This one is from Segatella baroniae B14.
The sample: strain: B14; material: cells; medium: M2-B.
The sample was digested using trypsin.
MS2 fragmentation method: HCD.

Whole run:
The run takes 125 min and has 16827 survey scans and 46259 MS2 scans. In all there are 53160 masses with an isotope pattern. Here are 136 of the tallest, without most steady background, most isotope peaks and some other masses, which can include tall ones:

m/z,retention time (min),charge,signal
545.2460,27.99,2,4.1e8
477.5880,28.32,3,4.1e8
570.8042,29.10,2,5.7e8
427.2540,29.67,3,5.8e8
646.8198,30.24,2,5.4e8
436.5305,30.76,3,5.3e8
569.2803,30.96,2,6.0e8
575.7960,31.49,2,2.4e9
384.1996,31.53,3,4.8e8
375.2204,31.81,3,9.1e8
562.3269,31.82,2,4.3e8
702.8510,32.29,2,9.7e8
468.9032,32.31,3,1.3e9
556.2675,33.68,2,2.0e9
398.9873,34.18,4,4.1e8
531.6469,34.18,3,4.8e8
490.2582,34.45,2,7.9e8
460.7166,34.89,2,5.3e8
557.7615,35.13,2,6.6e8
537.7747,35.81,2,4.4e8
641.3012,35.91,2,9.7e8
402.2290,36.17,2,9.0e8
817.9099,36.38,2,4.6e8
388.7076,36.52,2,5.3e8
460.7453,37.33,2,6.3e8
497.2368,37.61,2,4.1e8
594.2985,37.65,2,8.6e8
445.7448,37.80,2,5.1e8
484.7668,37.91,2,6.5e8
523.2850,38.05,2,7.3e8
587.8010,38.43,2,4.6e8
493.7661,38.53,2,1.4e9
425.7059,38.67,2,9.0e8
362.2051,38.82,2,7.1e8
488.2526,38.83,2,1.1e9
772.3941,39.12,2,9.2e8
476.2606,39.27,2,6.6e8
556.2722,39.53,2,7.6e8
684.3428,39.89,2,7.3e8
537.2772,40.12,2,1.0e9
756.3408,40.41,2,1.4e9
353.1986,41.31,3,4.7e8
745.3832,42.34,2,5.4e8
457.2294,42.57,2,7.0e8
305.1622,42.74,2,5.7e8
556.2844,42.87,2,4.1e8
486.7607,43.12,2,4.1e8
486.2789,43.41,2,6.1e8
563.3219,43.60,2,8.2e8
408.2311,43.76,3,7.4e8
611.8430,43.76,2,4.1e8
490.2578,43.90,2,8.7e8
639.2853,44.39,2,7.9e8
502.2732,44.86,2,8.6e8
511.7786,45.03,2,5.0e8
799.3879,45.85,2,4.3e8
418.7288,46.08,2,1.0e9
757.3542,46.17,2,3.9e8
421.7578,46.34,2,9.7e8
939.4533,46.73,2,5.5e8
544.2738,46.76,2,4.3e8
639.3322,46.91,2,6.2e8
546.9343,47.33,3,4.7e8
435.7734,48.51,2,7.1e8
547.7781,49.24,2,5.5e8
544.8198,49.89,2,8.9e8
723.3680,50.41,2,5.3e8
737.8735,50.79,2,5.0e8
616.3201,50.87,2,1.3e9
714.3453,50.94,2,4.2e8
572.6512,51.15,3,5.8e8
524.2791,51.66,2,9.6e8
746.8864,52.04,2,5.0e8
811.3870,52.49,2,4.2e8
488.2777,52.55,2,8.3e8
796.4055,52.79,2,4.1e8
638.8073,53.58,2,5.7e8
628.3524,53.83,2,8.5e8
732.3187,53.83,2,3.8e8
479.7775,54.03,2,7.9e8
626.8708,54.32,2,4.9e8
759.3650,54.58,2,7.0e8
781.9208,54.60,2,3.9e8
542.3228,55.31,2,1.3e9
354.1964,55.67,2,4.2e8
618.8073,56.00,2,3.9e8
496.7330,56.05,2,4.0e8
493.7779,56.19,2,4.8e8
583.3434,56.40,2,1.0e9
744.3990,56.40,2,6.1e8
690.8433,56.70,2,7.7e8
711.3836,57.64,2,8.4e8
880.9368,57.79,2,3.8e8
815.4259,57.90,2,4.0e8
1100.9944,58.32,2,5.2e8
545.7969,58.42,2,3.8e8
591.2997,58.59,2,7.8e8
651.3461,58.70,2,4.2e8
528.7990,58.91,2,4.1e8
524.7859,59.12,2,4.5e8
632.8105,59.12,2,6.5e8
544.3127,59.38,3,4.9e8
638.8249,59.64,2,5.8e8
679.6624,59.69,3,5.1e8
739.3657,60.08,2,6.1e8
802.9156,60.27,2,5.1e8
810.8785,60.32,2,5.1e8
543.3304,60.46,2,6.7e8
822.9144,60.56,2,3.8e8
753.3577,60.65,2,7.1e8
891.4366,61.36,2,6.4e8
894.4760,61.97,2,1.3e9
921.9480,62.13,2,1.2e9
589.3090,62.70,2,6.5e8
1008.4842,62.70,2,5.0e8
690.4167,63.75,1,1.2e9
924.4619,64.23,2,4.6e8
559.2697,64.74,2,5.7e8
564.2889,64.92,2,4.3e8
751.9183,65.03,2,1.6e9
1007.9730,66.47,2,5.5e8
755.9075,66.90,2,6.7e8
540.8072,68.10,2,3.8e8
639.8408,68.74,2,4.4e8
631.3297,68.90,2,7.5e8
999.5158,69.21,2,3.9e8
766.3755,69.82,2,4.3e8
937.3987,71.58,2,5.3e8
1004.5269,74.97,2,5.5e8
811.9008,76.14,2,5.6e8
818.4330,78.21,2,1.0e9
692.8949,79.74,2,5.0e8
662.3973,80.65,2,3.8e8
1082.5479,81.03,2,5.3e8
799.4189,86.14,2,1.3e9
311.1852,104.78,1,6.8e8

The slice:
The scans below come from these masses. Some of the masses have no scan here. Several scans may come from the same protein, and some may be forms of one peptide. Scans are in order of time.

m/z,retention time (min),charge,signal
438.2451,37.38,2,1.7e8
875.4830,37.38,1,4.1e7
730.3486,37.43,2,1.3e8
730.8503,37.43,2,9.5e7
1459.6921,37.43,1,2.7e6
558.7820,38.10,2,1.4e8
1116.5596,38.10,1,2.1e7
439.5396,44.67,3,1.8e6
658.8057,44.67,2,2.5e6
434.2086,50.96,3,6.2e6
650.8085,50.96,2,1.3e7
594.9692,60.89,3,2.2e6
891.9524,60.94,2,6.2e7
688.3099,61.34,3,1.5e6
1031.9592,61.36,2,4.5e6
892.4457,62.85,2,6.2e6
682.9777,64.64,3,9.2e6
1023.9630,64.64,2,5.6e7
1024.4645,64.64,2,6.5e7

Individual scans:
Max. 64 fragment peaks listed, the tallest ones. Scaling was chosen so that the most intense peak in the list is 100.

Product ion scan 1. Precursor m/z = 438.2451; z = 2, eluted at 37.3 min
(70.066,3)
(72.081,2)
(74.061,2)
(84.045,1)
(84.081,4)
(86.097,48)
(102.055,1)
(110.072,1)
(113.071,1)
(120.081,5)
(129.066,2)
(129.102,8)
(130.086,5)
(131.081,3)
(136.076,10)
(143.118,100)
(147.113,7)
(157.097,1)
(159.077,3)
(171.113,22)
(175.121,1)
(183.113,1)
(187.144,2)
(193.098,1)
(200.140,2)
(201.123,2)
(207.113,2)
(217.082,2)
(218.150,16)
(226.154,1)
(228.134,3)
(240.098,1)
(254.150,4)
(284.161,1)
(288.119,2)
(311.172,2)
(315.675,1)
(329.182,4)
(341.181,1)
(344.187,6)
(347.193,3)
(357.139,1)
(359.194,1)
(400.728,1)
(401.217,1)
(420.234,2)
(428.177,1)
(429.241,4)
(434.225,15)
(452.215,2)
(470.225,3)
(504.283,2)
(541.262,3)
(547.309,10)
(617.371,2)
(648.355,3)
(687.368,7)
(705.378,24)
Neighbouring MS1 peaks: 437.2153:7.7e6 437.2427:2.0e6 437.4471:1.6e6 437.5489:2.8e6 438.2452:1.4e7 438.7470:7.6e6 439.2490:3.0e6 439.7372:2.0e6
Peak assignments: {"147.11": "y1 +K", "218.15": "y2 +A", "347.19": "y3 +E", "434.23": "y4 +S", "547.31": "y5 +I", "648.36": "y6 +T", "705.38": "y7 +G", "171.11": "b2 +GL", "228.13": "b3 +G", "329.18": "b4 +T", "129.10": "y1-H2O", "130.09": "y1-NH3", "201.12": "y2-NH3", "315.68": "y6-H2O^2", "687.37": "y7-H2O", "344.19": "y7-H2O^2", "400.73": "y8-H2O^2", "401.22": "y8-NH3^2", "311.17": "b4-H2O", "143.12": "a2", "200.14": "a3", "429.24": "p-H2O^2", "131.08": "internal-GT-CO", "159.08": "internal-GT", "217.08": "internal-SE", "288.12": "internal-SEA", "359.19": "internal-GTIS", "74.06": "Imm-T", "84.05": "Imm-E-H2O", "84.08": "Imm-K-NH3", "86.10": "Imm-L/I", "102.06": "Imm-E"}
Interpretation: GLGTISEAK
Certainty: 0.99

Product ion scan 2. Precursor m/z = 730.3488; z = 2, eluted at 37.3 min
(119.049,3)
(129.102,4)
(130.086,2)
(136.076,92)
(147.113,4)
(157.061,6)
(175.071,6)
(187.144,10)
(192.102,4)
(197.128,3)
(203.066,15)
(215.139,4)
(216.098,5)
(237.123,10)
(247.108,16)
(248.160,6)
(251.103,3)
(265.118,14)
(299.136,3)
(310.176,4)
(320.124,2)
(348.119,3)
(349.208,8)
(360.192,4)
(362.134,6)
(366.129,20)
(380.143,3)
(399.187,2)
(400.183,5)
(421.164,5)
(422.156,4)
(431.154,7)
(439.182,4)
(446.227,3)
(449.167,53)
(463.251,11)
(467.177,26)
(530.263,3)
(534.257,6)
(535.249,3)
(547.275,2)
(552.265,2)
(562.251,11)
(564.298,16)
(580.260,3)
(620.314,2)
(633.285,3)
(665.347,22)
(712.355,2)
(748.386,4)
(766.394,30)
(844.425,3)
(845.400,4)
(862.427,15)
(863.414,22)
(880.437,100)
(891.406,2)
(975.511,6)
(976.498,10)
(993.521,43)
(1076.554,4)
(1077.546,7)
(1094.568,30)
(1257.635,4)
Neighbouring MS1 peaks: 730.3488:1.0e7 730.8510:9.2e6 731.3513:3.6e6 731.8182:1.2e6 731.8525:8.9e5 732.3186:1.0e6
Peak assignments: {"147.11": "y1 +K", "248.16": "y2 +T", "349.21": "y3 +T", "463.25": "y4 +N", "564.30": "y5 +T", "665.35": "y6 +T", "766.39": "y7 +T", "880.44": "y8 +N", "993.52": "y9 +I", "1094.57": "y10 +T", "1257.64": "y11 +Y", "203.07": "b2 +SD", "366.13": "b3 +Y", "467.18": "b4 +T", "580.26": "b5 +I", "129.10": "y1-H2O", "130.09": "y1-NH3", "446.23": "y4-NH3", "547.28": "y5-NH3", "748.39": "y7-H2O", "862.43": "y8-H2O", "863.41": "y8-NH3", "975.51": "y9-H2O", "976.50": "y9-NH3", "1076.55": "y10-H2O", "1077.55": "y10-NH3", "620.31": "y11-H2O^2", "348.12": "b3-H2O", "449.17": "b4-H2O", "562.25": "b5-H2O", "175.07": "a2", "439.18": "a4", "552.27": "a5", "187.14": "internal-TI-CO", "197.13": "internal-TI-H2O", "215.14": "internal-TI", "216.10": "internal-NT", "237.12": "internal-YT-CO", "247.11": "internal-YT-H2O", "265.12": "internal-YT", "362.13": "internal-DYT-H2O", "380.14": "internal-DYT", "136.08": "Imm-Y"}
Interpretation: SDYTINTTTNTTK
Certainty: 0.99

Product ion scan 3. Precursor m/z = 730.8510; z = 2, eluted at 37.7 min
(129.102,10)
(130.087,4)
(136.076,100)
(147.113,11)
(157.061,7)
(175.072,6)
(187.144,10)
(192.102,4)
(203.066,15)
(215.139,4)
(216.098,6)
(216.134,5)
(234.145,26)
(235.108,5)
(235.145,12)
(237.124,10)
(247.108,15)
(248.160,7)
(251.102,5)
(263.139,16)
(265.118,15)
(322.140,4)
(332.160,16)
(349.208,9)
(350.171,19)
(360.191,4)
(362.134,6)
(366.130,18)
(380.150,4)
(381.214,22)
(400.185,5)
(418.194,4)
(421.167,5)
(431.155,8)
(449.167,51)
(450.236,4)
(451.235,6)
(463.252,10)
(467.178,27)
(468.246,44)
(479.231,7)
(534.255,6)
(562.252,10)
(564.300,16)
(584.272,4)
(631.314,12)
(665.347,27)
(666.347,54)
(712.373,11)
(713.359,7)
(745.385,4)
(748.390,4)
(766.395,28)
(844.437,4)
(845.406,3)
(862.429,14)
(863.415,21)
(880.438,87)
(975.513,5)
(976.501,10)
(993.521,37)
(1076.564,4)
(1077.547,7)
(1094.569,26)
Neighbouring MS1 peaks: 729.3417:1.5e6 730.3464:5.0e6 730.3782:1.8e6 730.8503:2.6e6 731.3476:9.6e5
Peak assignments: {"147.11": "y1 +K", "248.16": "y2 +T", "349.21": "y3 +T", "463.25": "y4 +N", "564.30": "y5 +T", "665.35": "y6 +T", "766.40": "y7 +T", "880.44": "y8 +N", "993.52": "y9 +I", "1094.57": "y10 +T", "203.07": "b2 +SD", "366.13": "b3 +Y", "467.18": "b4 +T", "129.10": "y1-H2O", "130.09": "y1-NH3", "748.39": "y7-H2O", "862.43": "y8-H2O", "863.42": "y8-NH3", "975.51": "y9-H2O", "976.50": "y9-NH3", "1076.56": "y10-H2O", "1077.55": "y10-NH3", "449.17": "b4-H2O", "562.25": "b5-H2O", "175.07": "a2", "187.14": "internal-TI-CO", "215.14": "internal-TI", "216.10": "internal-NT", "237.12": "internal-YT-CO", "247.11": "internal-YT-H2O", "265.12": "internal-YT", "418.19": "internal-NTTT", "136.08": "Imm-Y", "666.35": "y6 M+1"}
Interpretation: SDYTINTTTNTTK picked at isotope +1
Certainty: 0.99

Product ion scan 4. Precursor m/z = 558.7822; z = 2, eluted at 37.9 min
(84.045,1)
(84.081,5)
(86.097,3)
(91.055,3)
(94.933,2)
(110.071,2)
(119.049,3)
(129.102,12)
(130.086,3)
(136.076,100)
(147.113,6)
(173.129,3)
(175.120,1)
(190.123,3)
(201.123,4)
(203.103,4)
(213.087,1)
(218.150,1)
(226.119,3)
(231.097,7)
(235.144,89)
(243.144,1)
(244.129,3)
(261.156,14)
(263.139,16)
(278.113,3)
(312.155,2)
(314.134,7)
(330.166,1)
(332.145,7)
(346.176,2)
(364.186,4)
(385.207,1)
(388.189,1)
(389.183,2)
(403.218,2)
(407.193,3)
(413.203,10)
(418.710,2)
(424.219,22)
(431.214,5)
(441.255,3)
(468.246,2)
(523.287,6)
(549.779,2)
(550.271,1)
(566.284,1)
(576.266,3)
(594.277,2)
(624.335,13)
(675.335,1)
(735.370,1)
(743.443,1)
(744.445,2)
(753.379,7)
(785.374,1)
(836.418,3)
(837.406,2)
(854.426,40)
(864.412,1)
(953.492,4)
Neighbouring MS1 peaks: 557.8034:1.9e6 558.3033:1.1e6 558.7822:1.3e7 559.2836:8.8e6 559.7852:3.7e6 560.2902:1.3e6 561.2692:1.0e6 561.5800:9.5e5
Peak assignments: {"147.11": "y1 +K", "261.16": "y2 +N", "424.22": "y3 +Y", "523.29": "y4 +V", "624.34": "y5 +T", "753.38": "y6 +E", "854.43": "y7 +T", "953.49": "y8 +V", "263.14": "b2 +YV", "364.19": "b3 +T", "594.28": "b5 +ET", "129.10": "y1-H2O", "130.09": "y1-NH3", "243.14": "y2-H2O", "244.13": "y2-NH3", "407.19": "y3-NH3", "735.37": "y6-H2O", "836.42": "y7-H2O", "837.41": "y7-NH3", "418.71": "y7-H2O^2", "468.25": "y8-H2O^2", "346.18": "b3-H2O", "576.27": "b5-H2O", "675.34": "b6-H2O", "235.14": "a2", "566.28": "a5", "549.78": "p-H2O^2", "550.27": "p-NH3^2", "173.13": "internal-VT-CO", "201.12": "internal-VT", "203.10": "internal-TE-CO", "213.09": "internal-TE-H2O", "231.10": "internal-TE", "278.11": "internal-YN", "312.16": "internal-VTE-H2O", "314.13": "internal-TET-H2O", "330.17": "internal-VTE", "332.15": "internal-TET", "431.21": "internal-VTET", "84.05": "Imm-E-H2O", "84.08": "Imm-K-NH3", "136.08": "Imm-Y"}
Interpretation: YVTETVYNK
Certainty: 0.99

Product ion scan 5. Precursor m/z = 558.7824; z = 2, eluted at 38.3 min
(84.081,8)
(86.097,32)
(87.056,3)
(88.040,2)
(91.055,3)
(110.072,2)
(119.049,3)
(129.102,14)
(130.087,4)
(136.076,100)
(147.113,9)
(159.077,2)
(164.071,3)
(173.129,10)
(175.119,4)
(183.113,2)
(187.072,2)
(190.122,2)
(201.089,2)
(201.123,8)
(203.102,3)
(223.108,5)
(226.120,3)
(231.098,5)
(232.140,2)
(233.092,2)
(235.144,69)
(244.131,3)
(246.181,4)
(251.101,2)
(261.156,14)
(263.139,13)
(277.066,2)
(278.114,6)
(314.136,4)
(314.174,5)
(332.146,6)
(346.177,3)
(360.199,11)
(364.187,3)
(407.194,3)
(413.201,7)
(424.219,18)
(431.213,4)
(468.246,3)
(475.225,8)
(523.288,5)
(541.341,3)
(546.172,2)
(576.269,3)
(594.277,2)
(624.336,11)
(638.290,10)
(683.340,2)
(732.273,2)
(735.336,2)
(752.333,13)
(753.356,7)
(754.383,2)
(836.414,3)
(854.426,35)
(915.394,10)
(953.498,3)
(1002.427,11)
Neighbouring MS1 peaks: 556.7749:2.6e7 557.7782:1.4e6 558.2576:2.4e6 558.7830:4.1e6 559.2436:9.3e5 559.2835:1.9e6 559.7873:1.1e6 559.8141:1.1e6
Same precursor as scan 4 and at about the same time. Shared peaks include scan 4's b5, y1, y2, y3, y4, y5, y7 and y8.
Peak assignments: {"147.11": "y1 +K", "261.16": "y2 +N", "424.22": "y3 +Y", "523.29": "y4 +V", "624.34": "y5 +T", "854.43": "y7 +TE", "953.50": "y8 +V", "263.14": "b2 +YV", "364.19": "b3 +T", "594.28": "b5 +ET", "129.10": "y1-H2O", "130.09": "y1-NH3", "244.13": "y2-NH3", "407.19": "y3-NH3", "836.41": "y7-H2O", "468.25": "y8-H2O^2", "346.18": "b3-H2O", "576.27": "b5-H2O", "235.14": "a2", "203.10": "internal-TE-CO", "231.10": "internal-TE", "278.11": "internal-YN", "314.14": "internal-TET-H2O", "332.15": "internal-TET", "431.21": "internal-VTET", "84.08": "Imm-K-NH3", "87.06": "Imm-N", "136.08": "Imm-Y"}
Interpretation: YVTETVYNK
Certainty: 0.99
Probably mixed in: ISYNYDQGR [z=2] - y1 175.12, b2 201.12, y2 232.14, y3 360.20, y4 475.23, y5 638.29, y6 752.33, y7 915.39, y8 1002.43

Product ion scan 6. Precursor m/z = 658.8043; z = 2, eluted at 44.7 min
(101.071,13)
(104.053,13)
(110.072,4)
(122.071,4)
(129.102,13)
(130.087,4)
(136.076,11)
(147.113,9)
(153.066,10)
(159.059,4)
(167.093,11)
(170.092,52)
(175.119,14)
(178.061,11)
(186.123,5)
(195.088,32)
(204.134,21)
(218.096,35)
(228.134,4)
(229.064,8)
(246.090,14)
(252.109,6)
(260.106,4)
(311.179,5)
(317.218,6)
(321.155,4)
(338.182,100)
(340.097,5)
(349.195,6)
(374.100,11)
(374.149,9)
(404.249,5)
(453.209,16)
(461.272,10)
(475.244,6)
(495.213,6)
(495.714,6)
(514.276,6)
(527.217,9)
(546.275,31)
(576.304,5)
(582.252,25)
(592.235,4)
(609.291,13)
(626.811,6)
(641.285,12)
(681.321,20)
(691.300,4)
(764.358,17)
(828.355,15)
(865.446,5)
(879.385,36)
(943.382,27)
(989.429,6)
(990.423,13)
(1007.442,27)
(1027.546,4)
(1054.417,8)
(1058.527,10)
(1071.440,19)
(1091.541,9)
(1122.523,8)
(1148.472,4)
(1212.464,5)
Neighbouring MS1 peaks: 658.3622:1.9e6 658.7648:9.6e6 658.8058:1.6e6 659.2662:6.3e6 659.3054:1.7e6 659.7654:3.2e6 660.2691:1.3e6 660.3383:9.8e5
Peak assignments: {"147.11": "y1 +K", "204.13": "y2 +G", "317.22": "y3 +I", "404.25": "y4 +S", "461.27": "y5 +G", "576.30": "y6 +D", "1122.52": "y11", "195.09": "b2 +GH", "252.11": "b3 +G", "495.21": "b5 +GW", "129.10": "y1-H2O", "130.09": "y1-NH3", "186.12": "y2-H2O", "1058.53": "y11-CH4SO", "167.09": "a2", "104.05": "Imm-M", "110.07": "Imm-H"}
Interpretation: GHGGWM[Oxidation]VDGSIGK
Certainty: 0.99
Probably mixed in: NMQDM[Oxidation]VEDYR [z=2] - y1 175.12, b2 246.09, y2 338.18, b3 374.15, y3 453.21, y4 582.25, y5 681.32, y6 828.36, y7 943.38, y8 1071.44

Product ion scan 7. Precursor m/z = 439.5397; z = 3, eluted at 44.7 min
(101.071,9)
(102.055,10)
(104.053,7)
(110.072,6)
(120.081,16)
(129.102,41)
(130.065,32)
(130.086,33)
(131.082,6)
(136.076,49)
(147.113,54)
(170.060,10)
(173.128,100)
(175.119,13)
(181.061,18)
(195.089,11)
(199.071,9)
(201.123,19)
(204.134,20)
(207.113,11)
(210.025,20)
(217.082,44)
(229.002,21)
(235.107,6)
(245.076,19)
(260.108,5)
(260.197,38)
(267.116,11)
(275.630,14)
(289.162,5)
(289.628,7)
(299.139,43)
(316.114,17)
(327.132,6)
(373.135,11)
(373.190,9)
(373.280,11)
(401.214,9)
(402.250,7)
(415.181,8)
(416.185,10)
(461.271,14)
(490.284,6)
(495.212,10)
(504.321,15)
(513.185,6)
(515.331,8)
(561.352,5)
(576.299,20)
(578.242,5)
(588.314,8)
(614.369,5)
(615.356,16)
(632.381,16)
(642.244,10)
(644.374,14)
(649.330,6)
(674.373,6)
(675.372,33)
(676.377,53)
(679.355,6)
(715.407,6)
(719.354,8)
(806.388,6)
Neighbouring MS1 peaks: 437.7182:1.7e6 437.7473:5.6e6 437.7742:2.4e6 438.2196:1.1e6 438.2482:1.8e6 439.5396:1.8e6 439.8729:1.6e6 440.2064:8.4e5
The same neutral mass as scan 6, at another charge and at about the same time. Recurring here: that scan's b2, b5, y1, y2, y5 and y6.
Peak assignments: {"147.11": "y1 +K", "204.13": "y2 +G", "461.27": "y5 +GSI", "576.30": "y6 +D", "675.37": "y7 +V", "195.09": "b2 +GH", "495.21": "b5 +GGW", "642.24": "b6 +M[Oxidation]", "129.10": "y1-H2O", "130.09": "y1-NH3", "104.05": "Imm-M", "110.07": "Imm-H"}
Interpretation: GHGGWM[Oxidation]VDGSIGK
Certainty: 0.99
Probably mixed in: DEQMILK [z=2] - b2 245.08, y2 260.20, b3 373.14, y3 373.28, y4 504.32, y5 632.38

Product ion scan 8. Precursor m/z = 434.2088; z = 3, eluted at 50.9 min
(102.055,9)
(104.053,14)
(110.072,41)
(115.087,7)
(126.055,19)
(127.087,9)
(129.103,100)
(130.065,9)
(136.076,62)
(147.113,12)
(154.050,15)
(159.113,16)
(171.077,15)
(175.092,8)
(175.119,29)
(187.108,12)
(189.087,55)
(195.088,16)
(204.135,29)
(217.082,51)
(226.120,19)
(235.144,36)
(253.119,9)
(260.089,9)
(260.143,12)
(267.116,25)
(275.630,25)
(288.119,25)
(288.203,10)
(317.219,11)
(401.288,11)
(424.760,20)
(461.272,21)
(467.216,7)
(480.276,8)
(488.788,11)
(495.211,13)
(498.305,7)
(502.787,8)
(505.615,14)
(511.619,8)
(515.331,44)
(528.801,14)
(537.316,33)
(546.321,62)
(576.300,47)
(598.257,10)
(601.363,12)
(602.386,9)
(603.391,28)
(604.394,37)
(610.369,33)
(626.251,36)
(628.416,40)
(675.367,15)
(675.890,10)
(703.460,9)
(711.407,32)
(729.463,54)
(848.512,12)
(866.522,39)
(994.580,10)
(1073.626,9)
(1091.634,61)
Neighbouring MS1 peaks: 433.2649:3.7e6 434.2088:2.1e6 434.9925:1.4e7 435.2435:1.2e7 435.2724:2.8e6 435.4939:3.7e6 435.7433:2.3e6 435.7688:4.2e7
Relative to scan 6, the neutral mass is about 15.99 Da lighter. Recurring here: scan 6's b2, b5, y1, y2, y3, y5 and y6.
Peak assignments: {"147.11": "y1 +K", "204.14": "y2 +G", "317.22": "y3 +I", "159.11": "y3^2", "461.27": "y5 +GS", "576.30": "y6 +D", "675.37": "y7 +V", "195.09": "b2 +GH", "495.21": "b5 +GGW", "626.25": "b6 +M", "129.10": "y1-H2O", "187.11": "y2-NH3", "467.22": "a5", "598.26": "a6", "104.05": "Imm-M", "110.07": "Imm-H"}
Interpretation: GHGGWMVDGSIGK
Certainty: 0.99
Probably mixed in: VSEAMKPQHTLNLLR [z=4] - y1 175.12, y2 288.20, y3 401.29, y4 515.33, y5 628.42, y6 729.46, y7 866.52, y8 994.58, y9 1091.63

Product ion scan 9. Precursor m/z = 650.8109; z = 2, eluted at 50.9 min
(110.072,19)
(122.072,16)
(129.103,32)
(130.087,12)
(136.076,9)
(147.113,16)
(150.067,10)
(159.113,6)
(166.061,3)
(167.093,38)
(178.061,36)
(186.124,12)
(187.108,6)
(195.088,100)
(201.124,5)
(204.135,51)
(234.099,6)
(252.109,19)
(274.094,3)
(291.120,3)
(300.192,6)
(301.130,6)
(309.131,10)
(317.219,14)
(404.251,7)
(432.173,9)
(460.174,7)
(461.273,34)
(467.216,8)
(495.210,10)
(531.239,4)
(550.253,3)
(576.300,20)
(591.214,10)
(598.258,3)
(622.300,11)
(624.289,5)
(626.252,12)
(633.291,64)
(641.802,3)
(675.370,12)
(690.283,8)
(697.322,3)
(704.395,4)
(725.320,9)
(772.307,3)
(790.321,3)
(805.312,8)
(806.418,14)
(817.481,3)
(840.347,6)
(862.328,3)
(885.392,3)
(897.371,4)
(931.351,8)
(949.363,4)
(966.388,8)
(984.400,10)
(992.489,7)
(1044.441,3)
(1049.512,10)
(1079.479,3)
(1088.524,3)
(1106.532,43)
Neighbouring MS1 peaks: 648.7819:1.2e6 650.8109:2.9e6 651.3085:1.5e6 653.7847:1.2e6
Same neutral mass as scan 8, at another charge and at about the same time. Recurring here: scan 8's b5, b6, y1, y2, y3, y5, y6 and y7.
Peak assignments: {"147.11": "y1 +K", "204.14": "y2 +G", "317.22": "y3 +I", "404.25": "y4 +S", "461.27": "y5 +G", "576.30": "y6 +D", "675.37": "y7 +V", "992.49": "y9 +WM", "1049.51": "y10 +G", "1106.53": "y11 +G", "622.30": "y12^2 +H", "195.09": "b2 +GH", "252.11": "b3 +G", "309.13": "b4 +G", "495.21": "b5 +W", "626.25": "b6 +M", "725.32": "b7 +V", "840.35": "b8 +D", "897.37": "b9 +G", "984.40": "b10 +S", "129.10": "y1-H2O", "130.09": "y1-NH3", "186.12": "y2-H2O", "187.11": "y2-NH3", "300.19": "y3-NH3", "1088.52": "y11-H2O", "234.10": "b3-H2O", "291.12": "b4-H2O", "966.39": "b10-H2O", "1079.48": "b11-H2O", "167.09": "a2", "467.22": "a5", "598.26": "a6", "697.32": "a7", "641.80": "p-H2O^2", "201.12": "internal-SI", "301.13": "internal-GGW", "432.17": "internal-GGWM", "110.07": "Imm-H"}
Interpretation: GHGGWMVDGSIGK
Certainty: 0.99

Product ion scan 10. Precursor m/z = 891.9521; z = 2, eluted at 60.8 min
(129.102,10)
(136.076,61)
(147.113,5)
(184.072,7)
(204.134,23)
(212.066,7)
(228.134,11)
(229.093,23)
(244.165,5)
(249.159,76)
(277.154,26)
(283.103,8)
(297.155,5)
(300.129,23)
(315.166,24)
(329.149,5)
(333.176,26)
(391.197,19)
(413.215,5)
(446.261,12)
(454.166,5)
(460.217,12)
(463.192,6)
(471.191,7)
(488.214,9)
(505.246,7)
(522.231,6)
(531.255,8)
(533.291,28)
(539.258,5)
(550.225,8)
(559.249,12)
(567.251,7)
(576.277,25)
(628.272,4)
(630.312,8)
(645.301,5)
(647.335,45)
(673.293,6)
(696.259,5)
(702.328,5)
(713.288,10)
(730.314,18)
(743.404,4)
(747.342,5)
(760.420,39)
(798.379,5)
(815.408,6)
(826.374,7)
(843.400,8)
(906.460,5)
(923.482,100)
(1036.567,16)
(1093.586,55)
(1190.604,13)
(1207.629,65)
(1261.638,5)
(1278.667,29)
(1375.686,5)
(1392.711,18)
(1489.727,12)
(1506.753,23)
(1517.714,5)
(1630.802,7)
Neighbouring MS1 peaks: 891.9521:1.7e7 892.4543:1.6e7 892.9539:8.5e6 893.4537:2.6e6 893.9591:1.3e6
Peak assignments: {"147.11": "y1 +K", "204.13": "y2 +G", "333.18": "y3 +E", "446.26": "y4 +I", "533.29": "y5 +S", "647.34": "y6 +N", "760.42": "y7 +L", "923.48": "y8 +Y", "1036.57": "y9 +I", "1093.59": "y10 +G", "1207.63": "y11 +N", "1278.67": "y12 +A", "1392.71": "y13 +N", "1506.75": "y14 +N", "277.15": "b2 +YI", "391.20": "b3 +N", "576.28": "b5 +NA", "747.34": "b7 +NG", "129.10": "y1-H2O", "315.17": "y3-H2O", "630.31": "y6-NH3", "906.46": "y8-NH3", "1190.60": "y11-NH3", "1261.64": "y12-NH3", "1375.69": "y13-NH3", "1489.73": "y14-NH3", "488.21": "b4-NH3", "559.25": "b5-NH3", "673.29": "b6-NH3", "730.31": "b7-NH3", "843.40": "b8-NH3", "249.16": "a2", "228.13": "internal-IN", "229.09": "internal-NN", "300.13": "internal-NNA", "413.22": "internal-INNA", "136.08": "Imm-Y"}
Interpretation: YINNANGIYLNSIEGK
Certainty: 0.99

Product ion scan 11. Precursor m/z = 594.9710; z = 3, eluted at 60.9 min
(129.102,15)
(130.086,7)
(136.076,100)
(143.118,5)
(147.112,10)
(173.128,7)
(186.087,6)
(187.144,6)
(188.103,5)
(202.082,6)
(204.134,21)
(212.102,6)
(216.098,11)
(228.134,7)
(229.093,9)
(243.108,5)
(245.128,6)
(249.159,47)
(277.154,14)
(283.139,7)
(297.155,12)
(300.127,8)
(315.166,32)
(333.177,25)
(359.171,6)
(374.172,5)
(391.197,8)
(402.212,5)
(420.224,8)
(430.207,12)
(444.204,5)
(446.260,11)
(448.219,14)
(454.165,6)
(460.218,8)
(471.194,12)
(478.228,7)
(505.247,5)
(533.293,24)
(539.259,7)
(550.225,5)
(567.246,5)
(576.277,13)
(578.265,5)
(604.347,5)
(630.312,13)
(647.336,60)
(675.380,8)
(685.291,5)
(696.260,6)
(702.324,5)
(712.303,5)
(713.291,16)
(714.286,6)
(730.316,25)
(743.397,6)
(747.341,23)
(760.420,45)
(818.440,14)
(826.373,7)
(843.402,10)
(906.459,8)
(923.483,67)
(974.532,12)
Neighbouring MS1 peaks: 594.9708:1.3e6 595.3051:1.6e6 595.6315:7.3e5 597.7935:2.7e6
Same neutral mass as scan 10, at another charge and at about the same time. Recurring here: that scan's y1, y2, y3, y4, y5, y6, y7 and y8.
Peak assignments: {"147.11": "y1 +K", "204.13": "y2 +G", "333.18": "y3 +E", "446.26": "y4 +I", "533.29": "y5 +S", "647.34": "y6 +N", "760.42": "y7 +L", "923.48": "y8 +Y", "277.15": "b2 +YI", "391.20": "b3 +N", "576.28": "b5 +NA", "747.34": "b7 +NG", "129.10": "y1-H2O", "130.09": "y1-NH3", "315.17": "y3-H2O", "630.31": "y6-NH3", "743.40": "y7-NH3", "906.46": "y8-NH3", "374.17": "b3-NH3", "730.32": "b7-NH3", "843.40": "b8-NH3", "249.16": "a2", "186.09": "internal-NA", "202.08": "internal-NS", "228.13": "internal-IN", "229.09": "internal-NN", "243.11": "internal-ANG", "448.22": "internal-NGIY", "478.23": "internal-YLNS", "136.08": "Imm-Y"}
Interpretation: YINNANGIYLNSIEGK
Certainty: 0.99

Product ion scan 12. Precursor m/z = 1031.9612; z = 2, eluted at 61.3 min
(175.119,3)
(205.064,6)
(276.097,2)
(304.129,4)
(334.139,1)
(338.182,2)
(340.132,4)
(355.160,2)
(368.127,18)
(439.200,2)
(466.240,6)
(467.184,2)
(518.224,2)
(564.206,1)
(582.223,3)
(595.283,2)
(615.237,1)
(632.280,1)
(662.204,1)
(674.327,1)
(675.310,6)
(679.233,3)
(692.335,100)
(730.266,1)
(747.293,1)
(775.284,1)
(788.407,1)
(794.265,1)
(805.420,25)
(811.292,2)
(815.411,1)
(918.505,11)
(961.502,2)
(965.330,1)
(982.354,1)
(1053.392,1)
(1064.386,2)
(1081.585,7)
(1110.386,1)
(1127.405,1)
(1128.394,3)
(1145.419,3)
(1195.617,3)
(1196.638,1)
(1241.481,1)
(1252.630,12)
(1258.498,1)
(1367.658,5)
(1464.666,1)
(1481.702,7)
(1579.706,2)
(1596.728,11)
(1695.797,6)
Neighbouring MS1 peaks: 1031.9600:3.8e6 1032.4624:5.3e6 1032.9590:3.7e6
Peak assignments: {"175.12": "y1 +R", "338.18": "y2 +Y", "466.24": "y3 +Q", "595.28": "y4 +E", "692.34": "y5 +P", "805.42": "y6 +I", "918.51": "y7 +I", "1195.62": "y9 +NY", "1252.63": "y10 +G", "1367.66": "y11 +D", "1481.70": "y12 +N", "1596.73": "y13 +D", "1695.80": "y14 +V", "205.06": "b2 +M[Oxidation]G", "368.13": "b3 +Y", "582.22": "b5 +VD", "811.29": "b7 +ND", "982.35": "b9 +GN", "1145.42": "b10 +Y", "1258.50": "b11 +I", "674.33": "y5-H2O", "675.31": "y5-NH3", "1464.67": "y12-NH3", "1579.71": "y13-NH3", "304.13": "b3-CH4SO", "518.22": "b5-CH4SO", "564.21": "b5-H2O", "679.23": "b6-NH3", "747.29": "b7-CH4SO", "794.27": "b7-NH3", "965.33": "b9-NH3", "1127.41": "b10-H2O", "1128.39": "b10-NH3", "1241.48": "b11-NH3", "340.13": "a3", "355.16": "internal-PEQ"}
Interpretation: M[Oxidation]GYVDNDGNYIIPEQYR
Certainty: 0.99

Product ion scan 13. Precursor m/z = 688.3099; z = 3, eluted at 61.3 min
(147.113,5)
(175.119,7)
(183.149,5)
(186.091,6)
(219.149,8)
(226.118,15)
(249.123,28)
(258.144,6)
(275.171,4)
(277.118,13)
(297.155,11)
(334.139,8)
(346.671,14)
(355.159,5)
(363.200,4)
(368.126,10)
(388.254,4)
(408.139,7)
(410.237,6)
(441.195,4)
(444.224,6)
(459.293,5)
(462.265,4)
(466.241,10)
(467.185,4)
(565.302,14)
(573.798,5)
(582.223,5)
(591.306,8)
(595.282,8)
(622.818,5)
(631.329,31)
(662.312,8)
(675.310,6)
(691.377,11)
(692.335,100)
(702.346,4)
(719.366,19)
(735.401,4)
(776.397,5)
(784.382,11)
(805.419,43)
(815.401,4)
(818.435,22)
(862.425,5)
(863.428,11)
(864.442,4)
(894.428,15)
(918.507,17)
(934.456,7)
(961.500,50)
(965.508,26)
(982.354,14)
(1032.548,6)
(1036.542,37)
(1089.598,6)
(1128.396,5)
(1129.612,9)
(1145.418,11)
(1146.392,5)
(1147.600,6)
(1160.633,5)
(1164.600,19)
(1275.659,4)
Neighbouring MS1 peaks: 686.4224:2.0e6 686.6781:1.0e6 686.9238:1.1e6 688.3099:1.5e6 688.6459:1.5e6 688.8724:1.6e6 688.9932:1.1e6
Same neutral mass as scan 12, at another charge and at about the same time. The peaks in common include that scan's b9, b10, y1, y3, y4, y5, y6 and y7.
Peak assignments: {"175.12": "y1 +R", "466.24": "y3 +QY", "595.28": "y4 +E", "692.34": "y5 +P", "346.67": "y5^2", "805.42": "y6 +I", "918.51": "y7 +I", "368.13": "b3 +M[Oxidation]GY", "582.22": "b5 +VD", "982.35": "b9", "1145.42": "b10 +Y", "675.31": "y5-NH3", "1128.40": "b10-NH3", "355.16": "internal-PEQ"}
Interpretation: M[Oxidation]GYVDNDGNYIIPEQYR
Certainty: 0.99
Probably mixed in: FEGYYEDAKPEFEALQK [z=3] - y1 147.11, y2 275.17, b2 277.12, b3 334.14, y3 388.25, y4 459.29, y6 735.40, y7 864.44, y8 961.50, y9 1089.60, y10 1160.63, y11 1275.66

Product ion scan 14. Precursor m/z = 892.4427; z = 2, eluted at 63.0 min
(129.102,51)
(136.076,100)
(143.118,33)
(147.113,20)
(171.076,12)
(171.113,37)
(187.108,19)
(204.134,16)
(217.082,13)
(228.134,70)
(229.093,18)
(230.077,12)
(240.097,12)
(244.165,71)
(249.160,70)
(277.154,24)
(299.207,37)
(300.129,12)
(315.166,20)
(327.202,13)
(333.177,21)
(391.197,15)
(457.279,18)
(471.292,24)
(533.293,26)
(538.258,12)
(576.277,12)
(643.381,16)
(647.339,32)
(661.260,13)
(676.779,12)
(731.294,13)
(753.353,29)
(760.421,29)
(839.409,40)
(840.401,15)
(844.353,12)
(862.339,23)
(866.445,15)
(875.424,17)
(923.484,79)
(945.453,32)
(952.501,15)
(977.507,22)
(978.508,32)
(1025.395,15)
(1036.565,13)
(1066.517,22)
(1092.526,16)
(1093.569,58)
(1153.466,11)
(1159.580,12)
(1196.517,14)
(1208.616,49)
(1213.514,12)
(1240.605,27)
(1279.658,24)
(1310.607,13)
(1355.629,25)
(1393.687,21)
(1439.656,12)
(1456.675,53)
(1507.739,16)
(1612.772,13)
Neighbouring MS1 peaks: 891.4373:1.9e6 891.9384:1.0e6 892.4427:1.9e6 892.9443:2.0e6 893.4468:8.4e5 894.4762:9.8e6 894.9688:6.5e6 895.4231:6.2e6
Compared with scan 11, the neutral mass is about 0.98 Da heavier. Shared peaks include that scan's b5, y1, y2, y3, y5, y6, y7 and y8.
Peak assignments: {"147.11": "y1 +K", "204.13": "y2 +G", "333.18": "y3 +E", "533.29": "y5 +SI", "647.34": "y6 +N", "760.42": "y7 +L", "923.48": "y8 +Y", "1036.57": "y9 +I", "1208.62": "y11 +N[Deamidated]G", "1279.66": "y12 +A", "1393.69": "y13 +N", "1507.74": "y14 +N", "277.15": "b2 +YI", "391.20": "b3 +N", "576.28": "b5 +NA", "129.10": "y1-H2O", "187.11": "y2-NH3", "315.17": "y3-H2O", "731.29": "b7-NH3", "249.16": "a2", "143.12": "internal-GI-CO", "171.11": "internal-GI", "228.13": "internal-IN", "229.09": "internal-NN", "300.13": "internal-NNA", "136.08": "Imm-Y"}
Interpretation: YINNAN[Deamidated]GIYLNSIEGK
Certainty: 0.95

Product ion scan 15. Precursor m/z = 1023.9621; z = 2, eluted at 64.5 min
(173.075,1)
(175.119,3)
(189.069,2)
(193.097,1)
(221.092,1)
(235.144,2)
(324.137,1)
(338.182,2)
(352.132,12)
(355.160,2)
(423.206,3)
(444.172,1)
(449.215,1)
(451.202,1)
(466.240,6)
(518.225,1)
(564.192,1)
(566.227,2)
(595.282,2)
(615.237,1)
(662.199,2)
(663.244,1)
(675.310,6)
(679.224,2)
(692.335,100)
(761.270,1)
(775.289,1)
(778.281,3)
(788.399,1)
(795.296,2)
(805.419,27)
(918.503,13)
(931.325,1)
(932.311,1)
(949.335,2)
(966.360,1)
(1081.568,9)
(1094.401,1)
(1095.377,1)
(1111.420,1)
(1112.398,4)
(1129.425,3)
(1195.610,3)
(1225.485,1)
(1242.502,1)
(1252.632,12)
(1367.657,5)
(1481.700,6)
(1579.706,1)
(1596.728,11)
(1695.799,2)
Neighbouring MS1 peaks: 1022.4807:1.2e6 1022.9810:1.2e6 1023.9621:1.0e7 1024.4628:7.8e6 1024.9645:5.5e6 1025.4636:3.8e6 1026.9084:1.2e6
Compared with scan 12, this peptide measures about 16.00 Da lighter. Shared peaks include that scan's y6, y7, y9, y10, y11, y12, y13 and y14. Moved by the same mass: that scan's b2 to 189.07, b3 to 352.13, b5 to 566.23, b7 to 795.30, b9 to 966.36.
Peak assignments: {"175.12": "y1 +R", "338.18": "y2 +Y", "466.24": "y3 +Q", "595.28": "y4 +E", "692.34": "y5 +P", "805.42": "y6 +I", "918.50": "y7 +I", "1081.57": "y8 +Y", "1195.61": "y9 +N", "1252.63": "y10 +G", "1367.66": "y11 +D", "1481.70": "y12 +N", "1596.73": "y13 +D", "1695.80": "y14 +V", "189.07": "b2 +MG", "352.13": "b3 +Y", "451.20": "b4 +V", "566.23": "b5 +D", "795.30": "b7 +ND", "966.36": "b9 +GN", "1129.43": "b10 +Y", "1242.50": "b11 +I", "449.22": "y3-NH3", "675.31": "y5-NH3", "788.40": "y6-NH3", "1579.71": "y13-NH3", "663.24": "b6-NH3", "949.34": "b9-NH3", "1111.42": "b10-H2O", "1112.40": "b10-NH3", "1225.49": "b11-NH3", "324.14": "a3", "423.21": "a4", "193.10": "internal-GY-CO", "221.09": "internal-GY", "355.16": "internal-PEQ", "444.17": "internal-VDND", "518.23": "internal-PEQY"}
Interpretation: MGYVDNDGNYIIPEQYR
Certainty: 0.99

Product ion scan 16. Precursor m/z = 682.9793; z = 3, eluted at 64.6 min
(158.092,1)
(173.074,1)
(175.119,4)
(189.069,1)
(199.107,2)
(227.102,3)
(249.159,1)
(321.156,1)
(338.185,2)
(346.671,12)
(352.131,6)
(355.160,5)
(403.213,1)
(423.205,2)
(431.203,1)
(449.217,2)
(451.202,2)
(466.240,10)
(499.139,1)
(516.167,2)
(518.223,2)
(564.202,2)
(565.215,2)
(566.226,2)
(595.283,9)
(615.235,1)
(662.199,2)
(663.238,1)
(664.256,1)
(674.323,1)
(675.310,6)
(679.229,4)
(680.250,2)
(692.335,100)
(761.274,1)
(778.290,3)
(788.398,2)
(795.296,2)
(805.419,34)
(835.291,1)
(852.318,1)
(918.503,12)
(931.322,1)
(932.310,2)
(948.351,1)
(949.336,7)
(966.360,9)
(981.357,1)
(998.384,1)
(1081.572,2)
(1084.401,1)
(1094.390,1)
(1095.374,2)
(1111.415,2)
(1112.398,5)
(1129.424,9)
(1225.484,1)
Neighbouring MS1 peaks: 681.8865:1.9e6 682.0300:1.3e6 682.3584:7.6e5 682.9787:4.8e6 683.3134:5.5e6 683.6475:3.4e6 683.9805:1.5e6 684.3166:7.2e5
The same neutral mass as scan 15, at another charge and at about the same time. The peaks in common include that scan's y1, y2, y3, y4, y5, y6, y7 and y8.
Peak assignments: {"175.12": "y1 +R", "338.19": "y2 +Y", "466.24": "y3 +Q", "595.28": "y4 +E", "692.34": "y5 +P", "346.67": "y5^2", "805.42": "y6 +I", "403.21": "y6^2", "918.50": "y7 +I", "1081.57": "y8 +Y", "189.07": "b2 +MG", "352.13": "b3 +Y", "451.20": "b4 +V", "566.23": "b5 +D", "795.30": "b7 +ND", "852.32": "b8 +G", "966.36": "b9 +N", "1129.42": "b10 +Y", "158.09": "y1-NH3", "321.16": "y2-NH3", "449.22": "y3-NH3", "674.32": "y5-H2O", "675.31": "y5-NH3", "788.40": "y6-NH3", "663.24": "b6-NH3", "835.29": "b8-NH3", "948.35": "b9-H2O", "949.34": "b9-NH3", "1111.42": "b10-H2O", "1112.40": "b10-NH3", "1225.48": "b11-NH3", "423.21": "a4", "199.11": "internal-PE-CO", "227.10": "internal-PE", "355.16": "internal-PEQ", "518.22": "internal-PEQY"}
Interpretation: MGYVDNDGNYIIPEQYR
Certainty: 0.99

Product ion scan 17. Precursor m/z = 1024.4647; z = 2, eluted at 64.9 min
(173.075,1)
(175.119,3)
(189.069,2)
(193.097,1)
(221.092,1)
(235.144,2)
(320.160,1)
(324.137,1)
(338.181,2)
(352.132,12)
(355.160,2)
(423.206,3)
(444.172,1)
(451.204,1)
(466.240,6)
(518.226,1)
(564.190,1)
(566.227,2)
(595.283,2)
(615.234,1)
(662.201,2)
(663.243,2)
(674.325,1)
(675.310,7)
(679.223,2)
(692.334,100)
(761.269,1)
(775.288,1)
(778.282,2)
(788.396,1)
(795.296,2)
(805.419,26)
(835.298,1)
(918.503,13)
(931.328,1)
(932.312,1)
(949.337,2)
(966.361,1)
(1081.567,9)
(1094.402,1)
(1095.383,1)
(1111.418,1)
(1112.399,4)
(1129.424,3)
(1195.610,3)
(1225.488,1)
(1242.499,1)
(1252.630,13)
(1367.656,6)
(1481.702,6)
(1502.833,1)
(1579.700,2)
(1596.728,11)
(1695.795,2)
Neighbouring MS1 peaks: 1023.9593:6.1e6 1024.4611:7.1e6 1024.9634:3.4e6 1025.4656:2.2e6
Peak assignments: {"175.12": "y1 +R", "338.18": "y2 +Y", "466.24": "y3 +Q", "595.28": "y4 +E", "692.33": "y5 +P", "805.42": "y6 +I", "918.50": "y7 +I", "1081.57": "y8 +Y", "1195.61": "y9 +N", "1252.63": "y10 +G", "1367.66": "y11 +D", "1481.70": "y12 +N", "1596.73": "y13 +D", "1695.80": "y14 +V", "189.07": "b2 +MG", "352.13": "b3 +Y", "451.20": "b4 +V", "566.23": "b5 +D", "795.30": "b7 +ND", "966.36": "b9 +GN", "1129.42": "b10 +Y", "1242.50": "b11 +I", "674.33": "y5-H2O", "675.31": "y5-NH3", "788.40": "y6-NH3", "1579.70": "y13-NH3", "663.24": "b6-NH3", "835.30": "b8-NH3", "949.34": "b9-NH3", "1111.42": "b10-H2O", "1112.40": "b10-NH3", "1225.49": "b11-NH3", "324.14": "a3", "423.21": "a4", "193.10": "internal-GY-CO", "221.09": "internal-GY", "320.16": "internal-GYV", "355.16": "internal-PEQ", "444.17": "internal-VDND", "518.23": "internal-PEQY"}
Interpretation: MGYVDNDGNYIIPEQYR picked at isotope +1
Certainty: 0.99

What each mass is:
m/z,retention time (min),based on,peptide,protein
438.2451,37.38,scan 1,GLGTISEAK,Uncharacterized protein (D8DUU6)
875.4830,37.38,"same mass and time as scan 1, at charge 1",GLGTISEAK,Uncharacterized protein (D8DUU6)
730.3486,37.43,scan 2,SDYTINTTTNTTK,Uncharacterized protein (D8DUU6)
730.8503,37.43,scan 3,SDYTINTTTNTTK picked at isotope +1,Uncharacterized protein (D8DUU6)
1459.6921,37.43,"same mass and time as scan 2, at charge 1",SDYTINTTTNTTK,Uncharacterized protein (D8DUU6)
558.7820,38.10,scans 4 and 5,YVTETVYNK,Uncharacterized protein (D8DUU6)
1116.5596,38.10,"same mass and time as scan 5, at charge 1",YVTETVYNK,Uncharacterized protein (D8DUU6)
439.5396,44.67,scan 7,GHGGWM[Oxidation]VDGSIGK,Uncharacterized protein (D8DUU6)
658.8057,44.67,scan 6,GHGGWM[Oxidation]VDGSIGK,Uncharacterized protein (D8DUU6)
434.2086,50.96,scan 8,GHGGWMVDGSIGK,Uncharacterized protein (D8DUU6)
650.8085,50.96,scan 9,GHGGWMVDGSIGK,Uncharacterized protein (D8DUU6)
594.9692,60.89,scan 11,YINNANGIYLNSIEGK,Uncharacterized protein (D8DUU6)
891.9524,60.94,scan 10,YINNANGIYLNSIEGK,Uncharacterized protein (D8DUU6)
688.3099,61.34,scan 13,M[Oxidation]GYVDNDGNYIIPEQYR,Uncharacterized protein (D8DUU6)
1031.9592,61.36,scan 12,M[Oxidation]GYVDNDGNYIIPEQYR,Uncharacterized protein (D8DUU6)
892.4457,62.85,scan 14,YINNAN[Deamidated]GIYLNSIEGK,Uncharacterized protein (D8DUU6)
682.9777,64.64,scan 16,MGYVDNDGNYIIPEQYR,Uncharacterized protein (D8DUU6)
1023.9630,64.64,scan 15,MGYVDNDGNYIIPEQYR,Uncharacterized protein (D8DUU6)
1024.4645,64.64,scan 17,MGYVDNDGNYIIPEQYR picked at isotope +1,Uncharacterized protein (D8DUU6)

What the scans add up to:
- Scans 1, 2, 3, 4, 5, 6, 7, 8, 9, 10, 11, 12, 13, 14, 15, 16 and 17: 6 peptides of Uncharacterized protein (PBR_1849, D8DUU6, Segatella baroniae). These scans cover residues 661-694, 746-775 and 809-821 of its 849 residues.